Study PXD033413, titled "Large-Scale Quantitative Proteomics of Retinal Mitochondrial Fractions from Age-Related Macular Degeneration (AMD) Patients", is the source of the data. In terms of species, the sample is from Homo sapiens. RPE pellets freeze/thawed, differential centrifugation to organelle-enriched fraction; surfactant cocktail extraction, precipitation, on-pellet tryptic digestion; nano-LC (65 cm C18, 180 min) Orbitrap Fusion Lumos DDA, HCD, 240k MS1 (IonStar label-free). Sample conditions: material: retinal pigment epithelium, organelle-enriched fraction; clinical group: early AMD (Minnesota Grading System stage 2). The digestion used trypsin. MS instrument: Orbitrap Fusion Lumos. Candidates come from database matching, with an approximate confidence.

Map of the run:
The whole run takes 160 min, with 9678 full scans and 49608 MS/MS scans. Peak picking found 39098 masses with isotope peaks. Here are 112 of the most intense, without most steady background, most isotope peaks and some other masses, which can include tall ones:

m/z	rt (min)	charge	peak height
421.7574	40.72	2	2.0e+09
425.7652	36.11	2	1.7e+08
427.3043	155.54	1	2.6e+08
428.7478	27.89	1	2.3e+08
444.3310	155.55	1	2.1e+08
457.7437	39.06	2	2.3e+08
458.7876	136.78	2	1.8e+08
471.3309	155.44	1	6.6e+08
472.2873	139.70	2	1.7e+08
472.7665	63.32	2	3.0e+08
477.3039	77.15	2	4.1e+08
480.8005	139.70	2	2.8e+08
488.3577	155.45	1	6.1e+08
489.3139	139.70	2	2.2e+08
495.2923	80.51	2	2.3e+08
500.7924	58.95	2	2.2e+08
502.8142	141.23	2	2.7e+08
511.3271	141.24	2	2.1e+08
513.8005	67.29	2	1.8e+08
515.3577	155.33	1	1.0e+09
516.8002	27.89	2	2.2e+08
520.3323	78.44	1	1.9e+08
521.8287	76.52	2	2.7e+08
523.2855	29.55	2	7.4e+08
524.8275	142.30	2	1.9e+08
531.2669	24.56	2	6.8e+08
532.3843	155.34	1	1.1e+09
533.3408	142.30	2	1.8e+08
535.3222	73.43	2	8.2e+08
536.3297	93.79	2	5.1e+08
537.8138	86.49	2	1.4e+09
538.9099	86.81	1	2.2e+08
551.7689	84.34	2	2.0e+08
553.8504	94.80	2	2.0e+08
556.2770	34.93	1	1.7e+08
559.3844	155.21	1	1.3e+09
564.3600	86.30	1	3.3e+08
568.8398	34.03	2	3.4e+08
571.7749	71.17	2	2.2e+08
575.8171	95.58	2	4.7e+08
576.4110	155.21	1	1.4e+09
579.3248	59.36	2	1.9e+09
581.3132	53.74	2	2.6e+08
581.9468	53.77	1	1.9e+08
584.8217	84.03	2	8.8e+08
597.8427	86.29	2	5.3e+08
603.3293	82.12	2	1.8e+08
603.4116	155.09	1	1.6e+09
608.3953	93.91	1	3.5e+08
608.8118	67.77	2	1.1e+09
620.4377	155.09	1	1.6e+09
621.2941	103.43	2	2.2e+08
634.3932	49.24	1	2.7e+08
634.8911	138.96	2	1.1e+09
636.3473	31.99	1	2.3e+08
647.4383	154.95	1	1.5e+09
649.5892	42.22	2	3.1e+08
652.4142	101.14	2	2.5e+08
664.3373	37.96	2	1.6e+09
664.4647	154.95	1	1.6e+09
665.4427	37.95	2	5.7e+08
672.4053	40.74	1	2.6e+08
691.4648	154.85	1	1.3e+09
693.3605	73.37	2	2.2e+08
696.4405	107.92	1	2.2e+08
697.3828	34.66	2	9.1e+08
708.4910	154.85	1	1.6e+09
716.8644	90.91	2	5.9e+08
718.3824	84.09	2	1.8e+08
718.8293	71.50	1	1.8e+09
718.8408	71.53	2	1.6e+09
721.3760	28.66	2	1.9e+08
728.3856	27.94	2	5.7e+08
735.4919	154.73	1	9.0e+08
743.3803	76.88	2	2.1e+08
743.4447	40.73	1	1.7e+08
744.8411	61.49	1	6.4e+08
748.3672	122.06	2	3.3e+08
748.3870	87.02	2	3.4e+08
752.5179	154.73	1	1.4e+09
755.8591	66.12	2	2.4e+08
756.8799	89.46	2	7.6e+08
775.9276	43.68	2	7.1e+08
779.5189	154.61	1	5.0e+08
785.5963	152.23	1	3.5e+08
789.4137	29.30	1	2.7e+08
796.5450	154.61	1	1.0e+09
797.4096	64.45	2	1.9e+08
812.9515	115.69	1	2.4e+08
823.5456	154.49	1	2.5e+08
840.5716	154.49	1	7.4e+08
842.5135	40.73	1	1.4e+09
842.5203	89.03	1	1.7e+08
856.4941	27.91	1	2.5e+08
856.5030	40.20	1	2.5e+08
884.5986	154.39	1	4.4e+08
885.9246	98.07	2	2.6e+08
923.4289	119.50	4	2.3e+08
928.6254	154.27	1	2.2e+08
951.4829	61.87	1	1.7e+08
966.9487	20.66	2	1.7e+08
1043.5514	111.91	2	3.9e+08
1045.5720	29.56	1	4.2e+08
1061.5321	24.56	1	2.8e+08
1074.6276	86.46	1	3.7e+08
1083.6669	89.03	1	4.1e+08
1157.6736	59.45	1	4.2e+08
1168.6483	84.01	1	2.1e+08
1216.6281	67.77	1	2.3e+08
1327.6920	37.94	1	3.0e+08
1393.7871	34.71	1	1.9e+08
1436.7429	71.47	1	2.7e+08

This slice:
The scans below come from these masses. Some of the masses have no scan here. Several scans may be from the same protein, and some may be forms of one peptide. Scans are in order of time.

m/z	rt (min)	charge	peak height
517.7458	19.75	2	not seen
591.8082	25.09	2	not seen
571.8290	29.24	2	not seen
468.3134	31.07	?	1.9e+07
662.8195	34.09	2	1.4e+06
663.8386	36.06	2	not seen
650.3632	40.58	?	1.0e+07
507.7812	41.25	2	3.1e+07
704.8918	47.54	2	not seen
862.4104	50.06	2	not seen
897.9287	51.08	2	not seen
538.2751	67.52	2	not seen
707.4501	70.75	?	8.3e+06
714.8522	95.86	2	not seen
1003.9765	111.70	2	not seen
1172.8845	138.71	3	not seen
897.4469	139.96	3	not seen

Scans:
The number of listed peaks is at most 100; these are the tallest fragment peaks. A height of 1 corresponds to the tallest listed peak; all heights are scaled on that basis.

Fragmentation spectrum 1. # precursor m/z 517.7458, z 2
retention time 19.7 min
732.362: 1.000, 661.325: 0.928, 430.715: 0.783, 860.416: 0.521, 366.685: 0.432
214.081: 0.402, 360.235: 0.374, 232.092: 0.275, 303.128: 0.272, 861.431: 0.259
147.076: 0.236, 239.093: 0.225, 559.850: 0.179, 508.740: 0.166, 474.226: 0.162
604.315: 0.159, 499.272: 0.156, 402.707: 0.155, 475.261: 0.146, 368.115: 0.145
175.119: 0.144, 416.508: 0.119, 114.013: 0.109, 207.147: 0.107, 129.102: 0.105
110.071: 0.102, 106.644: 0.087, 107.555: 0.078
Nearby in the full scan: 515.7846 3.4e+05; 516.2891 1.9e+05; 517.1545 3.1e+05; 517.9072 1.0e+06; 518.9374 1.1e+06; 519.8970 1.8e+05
Peptide: SSGAAGEDKGR (confidence 99%)
Protein: Lecithin retinol acyltransferase (LRAT, O95237)
Labelled peaks:
mz,ion
732.362,y7
661.325,y6
430.715,y9^2+
860.416,y9
366.685,y7^2+
214.081,b3-H2O
360.235,y3
232.092,b3
303.128,b4
147.076,a2
508.740,precursor-H2O^2+
474.226,y10^2+
475.261,y4
175.119,y1

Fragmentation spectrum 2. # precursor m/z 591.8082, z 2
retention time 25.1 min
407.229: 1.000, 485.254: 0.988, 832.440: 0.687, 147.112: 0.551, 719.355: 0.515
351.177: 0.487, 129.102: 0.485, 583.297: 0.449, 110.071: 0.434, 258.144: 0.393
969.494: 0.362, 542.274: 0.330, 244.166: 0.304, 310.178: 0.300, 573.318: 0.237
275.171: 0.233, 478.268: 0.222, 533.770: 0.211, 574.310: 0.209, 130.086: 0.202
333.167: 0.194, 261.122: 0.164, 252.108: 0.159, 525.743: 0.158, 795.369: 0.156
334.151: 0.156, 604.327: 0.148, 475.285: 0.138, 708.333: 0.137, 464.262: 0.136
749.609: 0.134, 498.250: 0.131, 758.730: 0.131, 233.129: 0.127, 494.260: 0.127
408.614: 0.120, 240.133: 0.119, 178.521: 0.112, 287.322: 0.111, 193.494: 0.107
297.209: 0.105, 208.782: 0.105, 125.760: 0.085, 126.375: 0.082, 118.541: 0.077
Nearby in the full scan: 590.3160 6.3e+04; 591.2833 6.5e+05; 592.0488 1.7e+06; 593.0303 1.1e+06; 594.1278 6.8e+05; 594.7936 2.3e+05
Peptide: VNHLDESLQK (confidence 99%)
Protein: Lecithin retinol acyltransferase (LRAT, O95237)
Labelled peaks:
mz,ion
485.254,y8^2+
832.440,y7
147.112,y1
719.355,y6
351.177,b3
129.102,y1-H2O
583.297,precursor-NH3^2+
110.071,imm H
258.144,y2-NH3
969.494,y8
542.274,y9^2+
275.171,y2
130.086,y1-NH3
333.167,b3-H2O
252.108,int(NH)
795.369,b7
334.151,b3-NH3
604.327,y5
475.285,y4
708.333,b6
464.262,b4

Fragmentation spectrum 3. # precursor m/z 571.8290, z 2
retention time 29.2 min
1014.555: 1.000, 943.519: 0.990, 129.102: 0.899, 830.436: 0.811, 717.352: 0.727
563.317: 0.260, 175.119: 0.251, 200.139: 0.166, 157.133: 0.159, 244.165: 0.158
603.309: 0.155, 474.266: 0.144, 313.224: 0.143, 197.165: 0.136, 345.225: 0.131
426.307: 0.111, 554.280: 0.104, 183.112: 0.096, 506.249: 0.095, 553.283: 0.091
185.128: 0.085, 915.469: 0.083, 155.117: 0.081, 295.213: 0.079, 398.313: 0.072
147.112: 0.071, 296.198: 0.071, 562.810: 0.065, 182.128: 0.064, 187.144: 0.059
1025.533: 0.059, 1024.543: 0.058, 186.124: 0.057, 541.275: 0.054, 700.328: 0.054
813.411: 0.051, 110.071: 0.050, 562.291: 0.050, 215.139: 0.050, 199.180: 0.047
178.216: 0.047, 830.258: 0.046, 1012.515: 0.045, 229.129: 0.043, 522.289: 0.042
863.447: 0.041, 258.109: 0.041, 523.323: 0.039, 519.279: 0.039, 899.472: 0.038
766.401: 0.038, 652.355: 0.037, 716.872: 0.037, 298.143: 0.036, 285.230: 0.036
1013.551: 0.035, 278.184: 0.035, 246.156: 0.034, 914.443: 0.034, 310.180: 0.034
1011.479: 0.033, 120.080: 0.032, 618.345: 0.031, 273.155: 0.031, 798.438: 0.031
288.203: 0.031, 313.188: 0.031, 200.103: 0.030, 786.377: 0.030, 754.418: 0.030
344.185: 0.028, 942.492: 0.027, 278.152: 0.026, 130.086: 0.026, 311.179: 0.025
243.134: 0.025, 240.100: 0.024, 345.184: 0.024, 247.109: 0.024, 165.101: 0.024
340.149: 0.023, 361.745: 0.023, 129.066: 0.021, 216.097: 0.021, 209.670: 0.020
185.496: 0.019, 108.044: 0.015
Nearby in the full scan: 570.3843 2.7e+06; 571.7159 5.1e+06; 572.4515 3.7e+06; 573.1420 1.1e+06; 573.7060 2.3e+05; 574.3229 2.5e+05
Peptide: KALLNEEVAR (confidence 99%)
Protein: Lecithin retinol acyltransferase (LRAT, O95237)
Labelled peaks:
mz,ion
1014.555,y9
943.519,y8
830.436,y7
717.352,y6
563.317,precursor-NH3^2+
175.119,y1
200.139,b2
157.133,int(AL-CO)
603.309,y5
474.266,y4
313.224,b3
345.225,y3
426.307,b4
183.112,b2-NH3
185.128,int(AL)
295.213,b3-H2O
398.313,a4
296.198,b3-NH3
182.128,b2-H2O
700.328,y6-NH3
813.411,y7-NH3
229.129,y2-NH3
523.323,b5-NH3
285.230,a3
246.156,y2
798.438,b7

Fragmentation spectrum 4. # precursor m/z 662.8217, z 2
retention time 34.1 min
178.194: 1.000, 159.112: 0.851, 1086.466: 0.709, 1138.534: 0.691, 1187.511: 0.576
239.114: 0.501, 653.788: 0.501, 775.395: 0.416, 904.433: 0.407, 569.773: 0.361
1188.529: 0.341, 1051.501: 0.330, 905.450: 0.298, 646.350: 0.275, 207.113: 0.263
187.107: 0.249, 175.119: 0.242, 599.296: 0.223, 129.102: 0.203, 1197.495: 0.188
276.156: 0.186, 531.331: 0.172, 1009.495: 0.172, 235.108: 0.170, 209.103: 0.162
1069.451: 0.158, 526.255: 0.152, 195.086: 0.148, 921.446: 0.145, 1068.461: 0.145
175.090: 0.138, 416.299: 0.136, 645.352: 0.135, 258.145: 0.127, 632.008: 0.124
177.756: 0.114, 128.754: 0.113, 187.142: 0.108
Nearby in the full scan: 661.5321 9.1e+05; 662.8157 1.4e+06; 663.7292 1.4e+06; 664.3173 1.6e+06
Peptide: SVSFEEDDKIR (confidence 99%)
Protein: Transmembrane 9 superfamily member 2 (TM9SF2, Q99805)
Labelled peaks:
mz,ion
159.112,a2
1138.534,y9
775.395,y6
904.433,y7
569.773,y9^2+
1051.501,y8
646.350,y5
187.107,b2
175.119,y1
526.255,y8^2+
416.299,y3

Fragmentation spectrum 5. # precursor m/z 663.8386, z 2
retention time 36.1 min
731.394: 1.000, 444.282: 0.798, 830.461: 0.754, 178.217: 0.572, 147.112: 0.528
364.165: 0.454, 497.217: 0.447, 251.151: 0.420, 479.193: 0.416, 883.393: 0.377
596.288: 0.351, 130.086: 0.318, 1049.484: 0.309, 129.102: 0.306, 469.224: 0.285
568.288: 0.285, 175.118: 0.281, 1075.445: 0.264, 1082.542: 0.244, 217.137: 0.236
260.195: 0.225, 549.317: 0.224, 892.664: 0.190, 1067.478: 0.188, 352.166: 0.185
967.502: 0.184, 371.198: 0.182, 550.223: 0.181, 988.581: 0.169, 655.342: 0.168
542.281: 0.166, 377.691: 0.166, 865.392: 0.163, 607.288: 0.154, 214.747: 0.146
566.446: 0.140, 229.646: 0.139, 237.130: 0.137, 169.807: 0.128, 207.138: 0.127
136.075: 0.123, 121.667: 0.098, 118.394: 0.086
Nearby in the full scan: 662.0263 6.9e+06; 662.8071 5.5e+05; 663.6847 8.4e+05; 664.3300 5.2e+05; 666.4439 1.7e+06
Peptide: LMDHVGTEPSIK (confidence 99%)
Protein: Dolichyl-diphosphooligosaccharide--protein glycosyltransferase subunit 2 (RPN2, P04844)
Labelled peaks:
mz,ion
731.394,y7
444.282,y4
830.461,y8
147.112,y1
497.217,b4
883.393,b8
596.288,b5
130.086,y1-NH3
1049.484,b10-H2O
129.102,y1-H2O
469.224,a4
568.288,a5
1082.542,y10
217.137,a2
260.195,y2
1067.478,b10
967.502,y9
865.392,b8-H2O
607.288,y11^2+

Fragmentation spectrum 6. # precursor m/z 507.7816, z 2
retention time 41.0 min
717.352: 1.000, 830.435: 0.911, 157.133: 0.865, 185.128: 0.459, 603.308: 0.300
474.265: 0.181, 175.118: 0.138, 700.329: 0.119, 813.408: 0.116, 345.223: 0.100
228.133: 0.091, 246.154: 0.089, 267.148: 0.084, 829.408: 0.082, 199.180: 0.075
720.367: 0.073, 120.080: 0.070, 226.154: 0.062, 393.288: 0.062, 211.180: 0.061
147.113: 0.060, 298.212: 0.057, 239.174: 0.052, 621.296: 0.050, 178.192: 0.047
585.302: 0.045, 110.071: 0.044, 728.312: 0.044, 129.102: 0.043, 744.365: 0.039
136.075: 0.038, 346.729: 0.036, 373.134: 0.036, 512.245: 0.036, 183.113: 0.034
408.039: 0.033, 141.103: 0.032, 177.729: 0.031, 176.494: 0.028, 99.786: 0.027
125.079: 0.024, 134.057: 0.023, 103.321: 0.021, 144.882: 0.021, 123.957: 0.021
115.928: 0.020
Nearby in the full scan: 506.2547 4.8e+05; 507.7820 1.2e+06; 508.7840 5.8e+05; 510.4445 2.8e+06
Against scan 3, this peptide measures about 128.09 Da lighter. The peaks in common include scan 3's y1, y2, y3, y4, y5, y6 and y7. Shifted by that mass: scan 3's b3 to 185.128 (b2 here), b4 to 298.212 (b3 here).
Peptide: ALLNEEVAR (confidence 99%)
Protein: Lecithin retinol acyltransferase (LRAT, O95237)
Labelled peaks:
mz,ion
717.352,y6
830.435,y7
157.133,a2
185.128,b2
603.308,y5
474.265,y4
175.118,y1
700.329,y6-NH3
813.408,y7-NH3
345.223,y3
228.133,int(LN)
246.154,y2
298.212,b3
585.302,y5-H2O
373.134,int(NEE)

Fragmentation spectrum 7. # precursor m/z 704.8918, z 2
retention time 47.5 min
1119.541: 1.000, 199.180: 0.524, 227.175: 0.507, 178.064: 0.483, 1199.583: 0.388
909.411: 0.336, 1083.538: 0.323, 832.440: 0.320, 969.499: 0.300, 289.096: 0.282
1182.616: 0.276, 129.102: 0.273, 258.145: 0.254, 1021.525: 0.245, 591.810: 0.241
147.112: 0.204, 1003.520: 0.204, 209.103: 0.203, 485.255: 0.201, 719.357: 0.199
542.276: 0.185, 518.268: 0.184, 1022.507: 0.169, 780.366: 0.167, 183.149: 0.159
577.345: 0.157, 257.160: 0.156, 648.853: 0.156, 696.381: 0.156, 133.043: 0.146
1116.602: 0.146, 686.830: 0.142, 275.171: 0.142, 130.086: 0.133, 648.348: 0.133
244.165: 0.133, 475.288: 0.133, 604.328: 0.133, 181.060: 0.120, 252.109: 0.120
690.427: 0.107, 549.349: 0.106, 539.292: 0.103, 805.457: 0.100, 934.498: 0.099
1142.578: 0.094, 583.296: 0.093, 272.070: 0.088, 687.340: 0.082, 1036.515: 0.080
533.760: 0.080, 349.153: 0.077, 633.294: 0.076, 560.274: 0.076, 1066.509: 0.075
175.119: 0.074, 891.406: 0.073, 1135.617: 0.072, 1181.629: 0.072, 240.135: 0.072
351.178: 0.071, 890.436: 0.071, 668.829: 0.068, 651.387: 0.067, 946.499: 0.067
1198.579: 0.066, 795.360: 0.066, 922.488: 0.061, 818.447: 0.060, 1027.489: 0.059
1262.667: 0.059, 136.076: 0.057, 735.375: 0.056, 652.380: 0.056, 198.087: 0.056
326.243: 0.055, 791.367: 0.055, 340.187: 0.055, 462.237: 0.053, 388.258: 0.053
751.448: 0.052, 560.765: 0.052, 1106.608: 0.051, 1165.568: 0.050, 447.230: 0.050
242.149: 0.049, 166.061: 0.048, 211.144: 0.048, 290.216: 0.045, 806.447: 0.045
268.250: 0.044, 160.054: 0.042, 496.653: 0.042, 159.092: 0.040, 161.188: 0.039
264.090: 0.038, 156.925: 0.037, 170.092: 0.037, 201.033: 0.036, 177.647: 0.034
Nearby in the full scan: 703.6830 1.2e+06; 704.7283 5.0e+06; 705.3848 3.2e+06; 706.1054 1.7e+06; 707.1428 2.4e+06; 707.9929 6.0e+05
Against scan 2, this peptide measures about 226.17 Da heavier. Shared peaks include scan 2's y2, y4, y5, y6, y7, y8, y8^2+ and y9^2+. Moved by the same mass: scan 2's b3 to 577.345 (b5 here), b4 to 690.427 (b6 here), b6 to 934.498 (b8 here), b7 to 1021.525 (b9 here).
Peptide: ILVNHLDESLQK (confidence 99%)
Protein: Lecithin retinol acyltransferase (LRAT, O95237)
Labelled peaks:
mz,ion
199.180,a2
227.175,b2
1083.538,y9
832.440,y7
969.499,y8
1182.616,y10
129.102,y1-H2O
258.145,y2-NH3
1021.525,b9
591.810,y10^2+
147.112,y1
1003.520,b9-H2O
485.255,y8^2+
719.357,y6
542.276,y9^2+
577.345,b5
257.160,y2-H2O
648.853,y11^2+ isotope
696.381,precursor-NH3^2+
1116.602,b10-H2O
275.171,y2
130.086,y1-NH3
648.348,y11^2+
475.288,y4
604.328,y5
252.109,int(NH)
690.427,b6
549.349,a5
805.457,b7
934.498,b8
583.296,y10-NH3^2+
533.760,y9-NH3^2+
1066.509,y9-NH3
351.178,y6-H2O^2+
1262.667,b11
326.243,b3
388.258,y3
1165.568,y10-NH3
242.149,int(LQ)

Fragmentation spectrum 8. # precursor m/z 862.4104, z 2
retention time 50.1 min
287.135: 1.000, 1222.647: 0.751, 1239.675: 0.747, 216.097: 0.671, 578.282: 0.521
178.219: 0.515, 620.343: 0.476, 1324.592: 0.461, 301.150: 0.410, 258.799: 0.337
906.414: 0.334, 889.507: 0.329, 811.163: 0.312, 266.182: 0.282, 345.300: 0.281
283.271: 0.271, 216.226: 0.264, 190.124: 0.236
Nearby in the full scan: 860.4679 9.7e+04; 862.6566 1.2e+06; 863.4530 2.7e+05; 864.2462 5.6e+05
Peptide: SQALSGC(cam)EISISNETK (confidence 85%)
Protein: Dolichyl-diphosphooligosaccharide--protein glycosyltransferase subunit 2 (RPN2, P04844)
Labelled peaks:
mz,ion
287.135,b3
216.097,b2
578.282,y5
1324.592,y12

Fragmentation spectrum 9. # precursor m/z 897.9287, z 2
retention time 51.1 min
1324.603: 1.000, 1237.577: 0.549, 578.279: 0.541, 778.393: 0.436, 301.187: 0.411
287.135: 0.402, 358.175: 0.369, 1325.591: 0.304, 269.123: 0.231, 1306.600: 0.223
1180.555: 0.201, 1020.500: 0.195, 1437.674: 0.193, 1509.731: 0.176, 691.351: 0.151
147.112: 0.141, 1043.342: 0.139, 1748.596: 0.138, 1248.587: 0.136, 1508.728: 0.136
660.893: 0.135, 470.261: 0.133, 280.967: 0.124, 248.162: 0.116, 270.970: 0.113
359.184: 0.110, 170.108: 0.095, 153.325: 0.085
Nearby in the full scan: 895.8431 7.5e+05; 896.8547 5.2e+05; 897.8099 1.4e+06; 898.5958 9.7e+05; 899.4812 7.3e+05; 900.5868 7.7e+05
Relative to scan 8, this peptide measures about 71.04 Da heavier. Shared peaks include that scan's y5 and y12. Moved by the same mass: that scan's b2 to 287.135 (b3 here), b3 to 358.175 (b4 here).
Peptide: ASQALSGC(cam)EISISNETK (confidence 99%)
Protein: Dolichyl-diphosphooligosaccharide--protein glycosyltransferase subunit 2 (RPN2, P04844)
Labelled peaks:
mz,ion
1324.603,y12
1237.577,y11
578.279,y5
778.393,y7
287.135,b3
358.175,b4
269.123,b3-H2O
1306.600,y12-H2O
1180.555,y10
1437.674,y13
1509.731,y14 isotope
691.351,y6
147.112,y1
1508.728,y14
248.162,y2

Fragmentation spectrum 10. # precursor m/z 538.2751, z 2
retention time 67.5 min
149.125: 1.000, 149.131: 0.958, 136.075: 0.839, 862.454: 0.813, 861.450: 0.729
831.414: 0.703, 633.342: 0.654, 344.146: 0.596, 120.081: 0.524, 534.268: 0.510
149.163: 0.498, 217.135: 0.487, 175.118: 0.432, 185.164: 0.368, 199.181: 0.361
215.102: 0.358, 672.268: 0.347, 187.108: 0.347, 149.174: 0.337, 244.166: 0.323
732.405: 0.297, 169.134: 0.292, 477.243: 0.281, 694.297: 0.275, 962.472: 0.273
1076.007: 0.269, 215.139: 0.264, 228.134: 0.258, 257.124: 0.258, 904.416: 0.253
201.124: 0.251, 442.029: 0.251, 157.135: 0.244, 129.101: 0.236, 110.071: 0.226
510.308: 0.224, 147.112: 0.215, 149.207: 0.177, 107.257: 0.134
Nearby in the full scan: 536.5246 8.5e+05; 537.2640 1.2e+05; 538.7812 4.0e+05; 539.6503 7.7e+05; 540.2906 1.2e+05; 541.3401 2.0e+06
Peptide: VDEVVDIMR (confidence 99%)
Protein: Vesicle-associated membrane protein 2 (VAMP2, P63027) (or a close relative)
Labelled peaks:
mz,ion
861.450,y7
633.342,y5
344.146,b3
534.268,y4
175.118,y1
215.102,b2
187.108,a2
732.405,y6

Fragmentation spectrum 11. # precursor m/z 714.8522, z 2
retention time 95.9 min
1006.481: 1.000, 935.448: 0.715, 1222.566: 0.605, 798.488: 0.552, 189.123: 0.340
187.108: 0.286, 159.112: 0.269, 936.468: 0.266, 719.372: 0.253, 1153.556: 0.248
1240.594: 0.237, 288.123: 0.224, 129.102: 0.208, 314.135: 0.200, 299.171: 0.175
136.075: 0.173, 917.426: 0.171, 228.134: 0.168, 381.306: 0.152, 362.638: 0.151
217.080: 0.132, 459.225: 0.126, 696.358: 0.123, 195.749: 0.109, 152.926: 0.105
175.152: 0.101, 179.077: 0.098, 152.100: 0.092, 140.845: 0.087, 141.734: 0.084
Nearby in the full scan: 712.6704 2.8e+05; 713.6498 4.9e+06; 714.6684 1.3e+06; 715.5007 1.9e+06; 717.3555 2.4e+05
Peptide: KNFESLSEAFSVA (confidence 90%)
Protein: Dolichyl-diphosphooligosaccharide--protein glycosyltransferase subunit 2 (RPN2, P04844)
Labelled peaks:
mz,ion
1006.481,b9
935.448,b8
1222.566,b11-H2O
189.123,y2
187.108,int(SV)
159.112,int(SV-CO)
719.372,b6
1153.556,b10
1240.594,b11
917.426,b8-H2O
459.225,b8-H2O^2+

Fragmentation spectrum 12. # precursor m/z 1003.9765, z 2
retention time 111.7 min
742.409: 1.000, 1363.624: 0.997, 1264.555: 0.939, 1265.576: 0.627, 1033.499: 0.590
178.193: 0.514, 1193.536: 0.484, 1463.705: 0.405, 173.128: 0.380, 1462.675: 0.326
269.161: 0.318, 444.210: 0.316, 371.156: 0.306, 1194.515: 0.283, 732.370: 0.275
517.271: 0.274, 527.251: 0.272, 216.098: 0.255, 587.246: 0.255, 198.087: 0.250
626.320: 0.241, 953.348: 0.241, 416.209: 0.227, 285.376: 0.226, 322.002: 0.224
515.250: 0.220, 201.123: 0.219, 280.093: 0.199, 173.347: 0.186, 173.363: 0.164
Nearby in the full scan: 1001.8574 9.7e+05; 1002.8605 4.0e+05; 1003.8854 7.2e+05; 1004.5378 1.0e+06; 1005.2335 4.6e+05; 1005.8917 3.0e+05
Peptide: SINTEVVAC(cam)SVDSQFTHL (confidence 99%)
Protein: Peroxiredoxin-4 (PRDX4, Q13162)
Labelled peaks:
mz,ion
1363.624,y12
1264.555,y11
1033.499,y9
1193.536,y10
173.128,a2
1462.675,y13
269.161,y2
444.210,int(NTEV)
732.370,y6
517.271,y4
527.251,b5-H2O
216.098,int(NT)
198.087,int(NT-H2O)
626.320,b6-H2O
416.209,b4
201.123,b2

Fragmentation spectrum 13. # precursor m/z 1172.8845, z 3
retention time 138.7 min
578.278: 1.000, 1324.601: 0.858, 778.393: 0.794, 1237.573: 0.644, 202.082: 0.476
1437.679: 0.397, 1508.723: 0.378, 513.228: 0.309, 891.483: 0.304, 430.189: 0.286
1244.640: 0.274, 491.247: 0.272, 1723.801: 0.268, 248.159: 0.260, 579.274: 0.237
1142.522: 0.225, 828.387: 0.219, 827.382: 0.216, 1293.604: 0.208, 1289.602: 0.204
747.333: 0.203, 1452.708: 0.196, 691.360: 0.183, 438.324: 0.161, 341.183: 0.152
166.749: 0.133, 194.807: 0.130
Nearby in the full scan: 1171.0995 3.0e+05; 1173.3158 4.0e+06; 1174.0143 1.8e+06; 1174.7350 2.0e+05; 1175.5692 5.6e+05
Relative to scan 9, this peptide measures about 1721.79 Da heavier. Shared peaks include that scan's y2, y5, y6, y7, y11, y12, y13 and y14.
Peptide: SNLDPSNVDSLFYAAQASQALSGC(cam)EISISNETK (confidence 99%)
Protein: Dolichyl-diphosphooligosaccharide--protein glycosyltransferase subunit 2 (RPN2, P04844)
Labelled peaks:
mz,ion
578.278,y5
1324.601,y12
778.393,y7
1237.573,y11
202.082,b2
1437.679,y13
1508.723,y14
513.228,int(PSNVD)
891.483,y8
430.189,b4
491.247,y4
1723.801,y16
248.159,y2
1142.522,b11
828.387,b8 isotope
827.382,b8
1289.602,b12
691.360,y6

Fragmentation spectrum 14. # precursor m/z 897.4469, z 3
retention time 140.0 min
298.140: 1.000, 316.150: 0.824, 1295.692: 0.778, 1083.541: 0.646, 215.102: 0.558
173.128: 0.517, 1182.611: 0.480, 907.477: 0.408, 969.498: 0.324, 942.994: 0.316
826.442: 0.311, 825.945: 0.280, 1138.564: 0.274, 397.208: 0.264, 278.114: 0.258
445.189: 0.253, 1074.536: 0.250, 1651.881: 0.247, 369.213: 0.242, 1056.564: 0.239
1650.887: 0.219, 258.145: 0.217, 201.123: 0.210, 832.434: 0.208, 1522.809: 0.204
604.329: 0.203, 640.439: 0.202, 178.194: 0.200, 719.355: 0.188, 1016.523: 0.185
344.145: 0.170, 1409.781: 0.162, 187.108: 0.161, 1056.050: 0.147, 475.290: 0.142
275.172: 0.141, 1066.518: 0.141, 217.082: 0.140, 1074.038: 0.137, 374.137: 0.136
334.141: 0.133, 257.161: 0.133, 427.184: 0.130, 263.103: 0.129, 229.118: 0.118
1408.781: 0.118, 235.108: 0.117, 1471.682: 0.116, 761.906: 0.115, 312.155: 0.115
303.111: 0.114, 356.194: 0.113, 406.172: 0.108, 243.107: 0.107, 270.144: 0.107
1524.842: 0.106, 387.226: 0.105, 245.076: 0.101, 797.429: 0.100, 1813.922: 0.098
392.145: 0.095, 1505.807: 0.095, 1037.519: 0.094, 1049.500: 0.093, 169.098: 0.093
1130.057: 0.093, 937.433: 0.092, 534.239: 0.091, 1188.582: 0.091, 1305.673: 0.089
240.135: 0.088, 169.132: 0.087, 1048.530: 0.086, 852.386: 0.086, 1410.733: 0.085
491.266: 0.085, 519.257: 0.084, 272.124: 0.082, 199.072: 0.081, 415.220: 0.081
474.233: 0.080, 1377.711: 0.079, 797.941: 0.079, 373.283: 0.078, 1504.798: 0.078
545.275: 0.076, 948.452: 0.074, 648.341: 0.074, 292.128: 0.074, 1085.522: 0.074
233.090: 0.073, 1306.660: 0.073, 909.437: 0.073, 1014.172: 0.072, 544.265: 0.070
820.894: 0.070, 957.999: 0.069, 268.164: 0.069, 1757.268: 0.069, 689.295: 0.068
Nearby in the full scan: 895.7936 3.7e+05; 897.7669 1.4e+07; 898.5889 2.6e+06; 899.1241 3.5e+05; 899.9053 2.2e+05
Relative to scan 7, this peptide measures about 1281.55 Da heavier. Recurring here: scan 7's y4, y5, y6, y7, y8, y9, y10 and y11^2+.
Peptide: VDTVEDFAYGANILVNHLDESLQK (confidence 99%)
Protein: Lecithin retinol acyltransferase (LRAT, O95237)
Labelled peaks:
mz,ion
298.140,b3-H2O
316.150,b3
1295.692,y11
1083.541,y9
215.102,b2
173.128,int(TV-CO)
1182.611,y10
907.477,y16^2+
969.498,y8
942.994,y17^2+
826.442,y15^2+ isotope
825.945,y15^2+
1138.564,y20^2+
397.208,b4-H2O
445.189,int(DTVE)
1074.536,y19^2+ isotope
1651.881,y15 isotope
1650.887,y15
258.145,y2-NH3
201.123,int(TV)
832.434,y7
1522.809,y13
604.329,y5
719.355,y6
1016.523,y18^2+
344.145,int(VED)
1409.781,y12 isotope
187.108,a2
475.290,y4
275.172,y2
1066.518,y9-NH3
217.082,int(DT)
1074.038,y19^2+
374.137,int(EDF-H2O)
334.141,int(DFA)
257.161,y2-H2O
263.103,int(DF)
229.118,int(VE)
1408.781,y12
235.108,int(AY)
761.906,y13^2+
356.194,int(GANI)
406.172,int(YGAN)
243.107,int(GAN)
387.226,a4
245.076,int(ED)
797.429,y14^2+
1813.922,y16
392.145,int(EDF)
1505.807,y13-NH3
1130.057,y20-NH3^2+
199.072,int(DT-H2O)
415.220,b4
1504.798,y13-H2O
648.341,y11^2+
292.128,int(AYG)
544.265,b5

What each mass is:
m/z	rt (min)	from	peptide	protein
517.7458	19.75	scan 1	SSGAAGEDKGR	LRAT
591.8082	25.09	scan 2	VNHLDESLQK	LRAT
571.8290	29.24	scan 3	KALLNEEVAR	LRAT
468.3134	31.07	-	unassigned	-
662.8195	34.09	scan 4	SVSFEEDDKIR	TM9SF2
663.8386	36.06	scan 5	LMDHVGTEPSIK	RPN2
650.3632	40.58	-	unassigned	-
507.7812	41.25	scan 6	ALLNEEVAR	LRAT
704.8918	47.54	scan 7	ILVNHLDESLQK	LRAT
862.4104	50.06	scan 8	SQALSGC(cam)EISISNETK	RPN2
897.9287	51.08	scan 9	ASQALSGC(cam)EISISNETK	RPN2
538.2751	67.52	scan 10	VDEVVDIMR	VAMP2 (or a close relative)
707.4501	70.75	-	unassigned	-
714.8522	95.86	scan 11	KNFESLSEAFSVA	RPN2
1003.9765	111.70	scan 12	SINTEVVAC(cam)SVDSQFTHL	PRDX4
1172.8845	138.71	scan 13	SNLDPSNVDSLFYAAQASQALSGC(cam)EISISNETK	RPN2
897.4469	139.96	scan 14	VDTVEDFAYGANILVNHLDESLQK	LRAT

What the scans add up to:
- Scans 1, 2, 3, 6, 7 and 14: 6 peptides of Lecithin retinol acyltransferase (LRAT, O95237). These scans cover residues 26-36 and 110-143 of its 230 residues.
- Scans 5, 8, 9, 11 and 13: 5 peptides of Dolichyl-diphosphooligosaccharide--protein glycosyltransferase subunit 2 (RPN2, P04844). These scans cover residues 77-109, 218-229 and 244-256 of its 631 residues.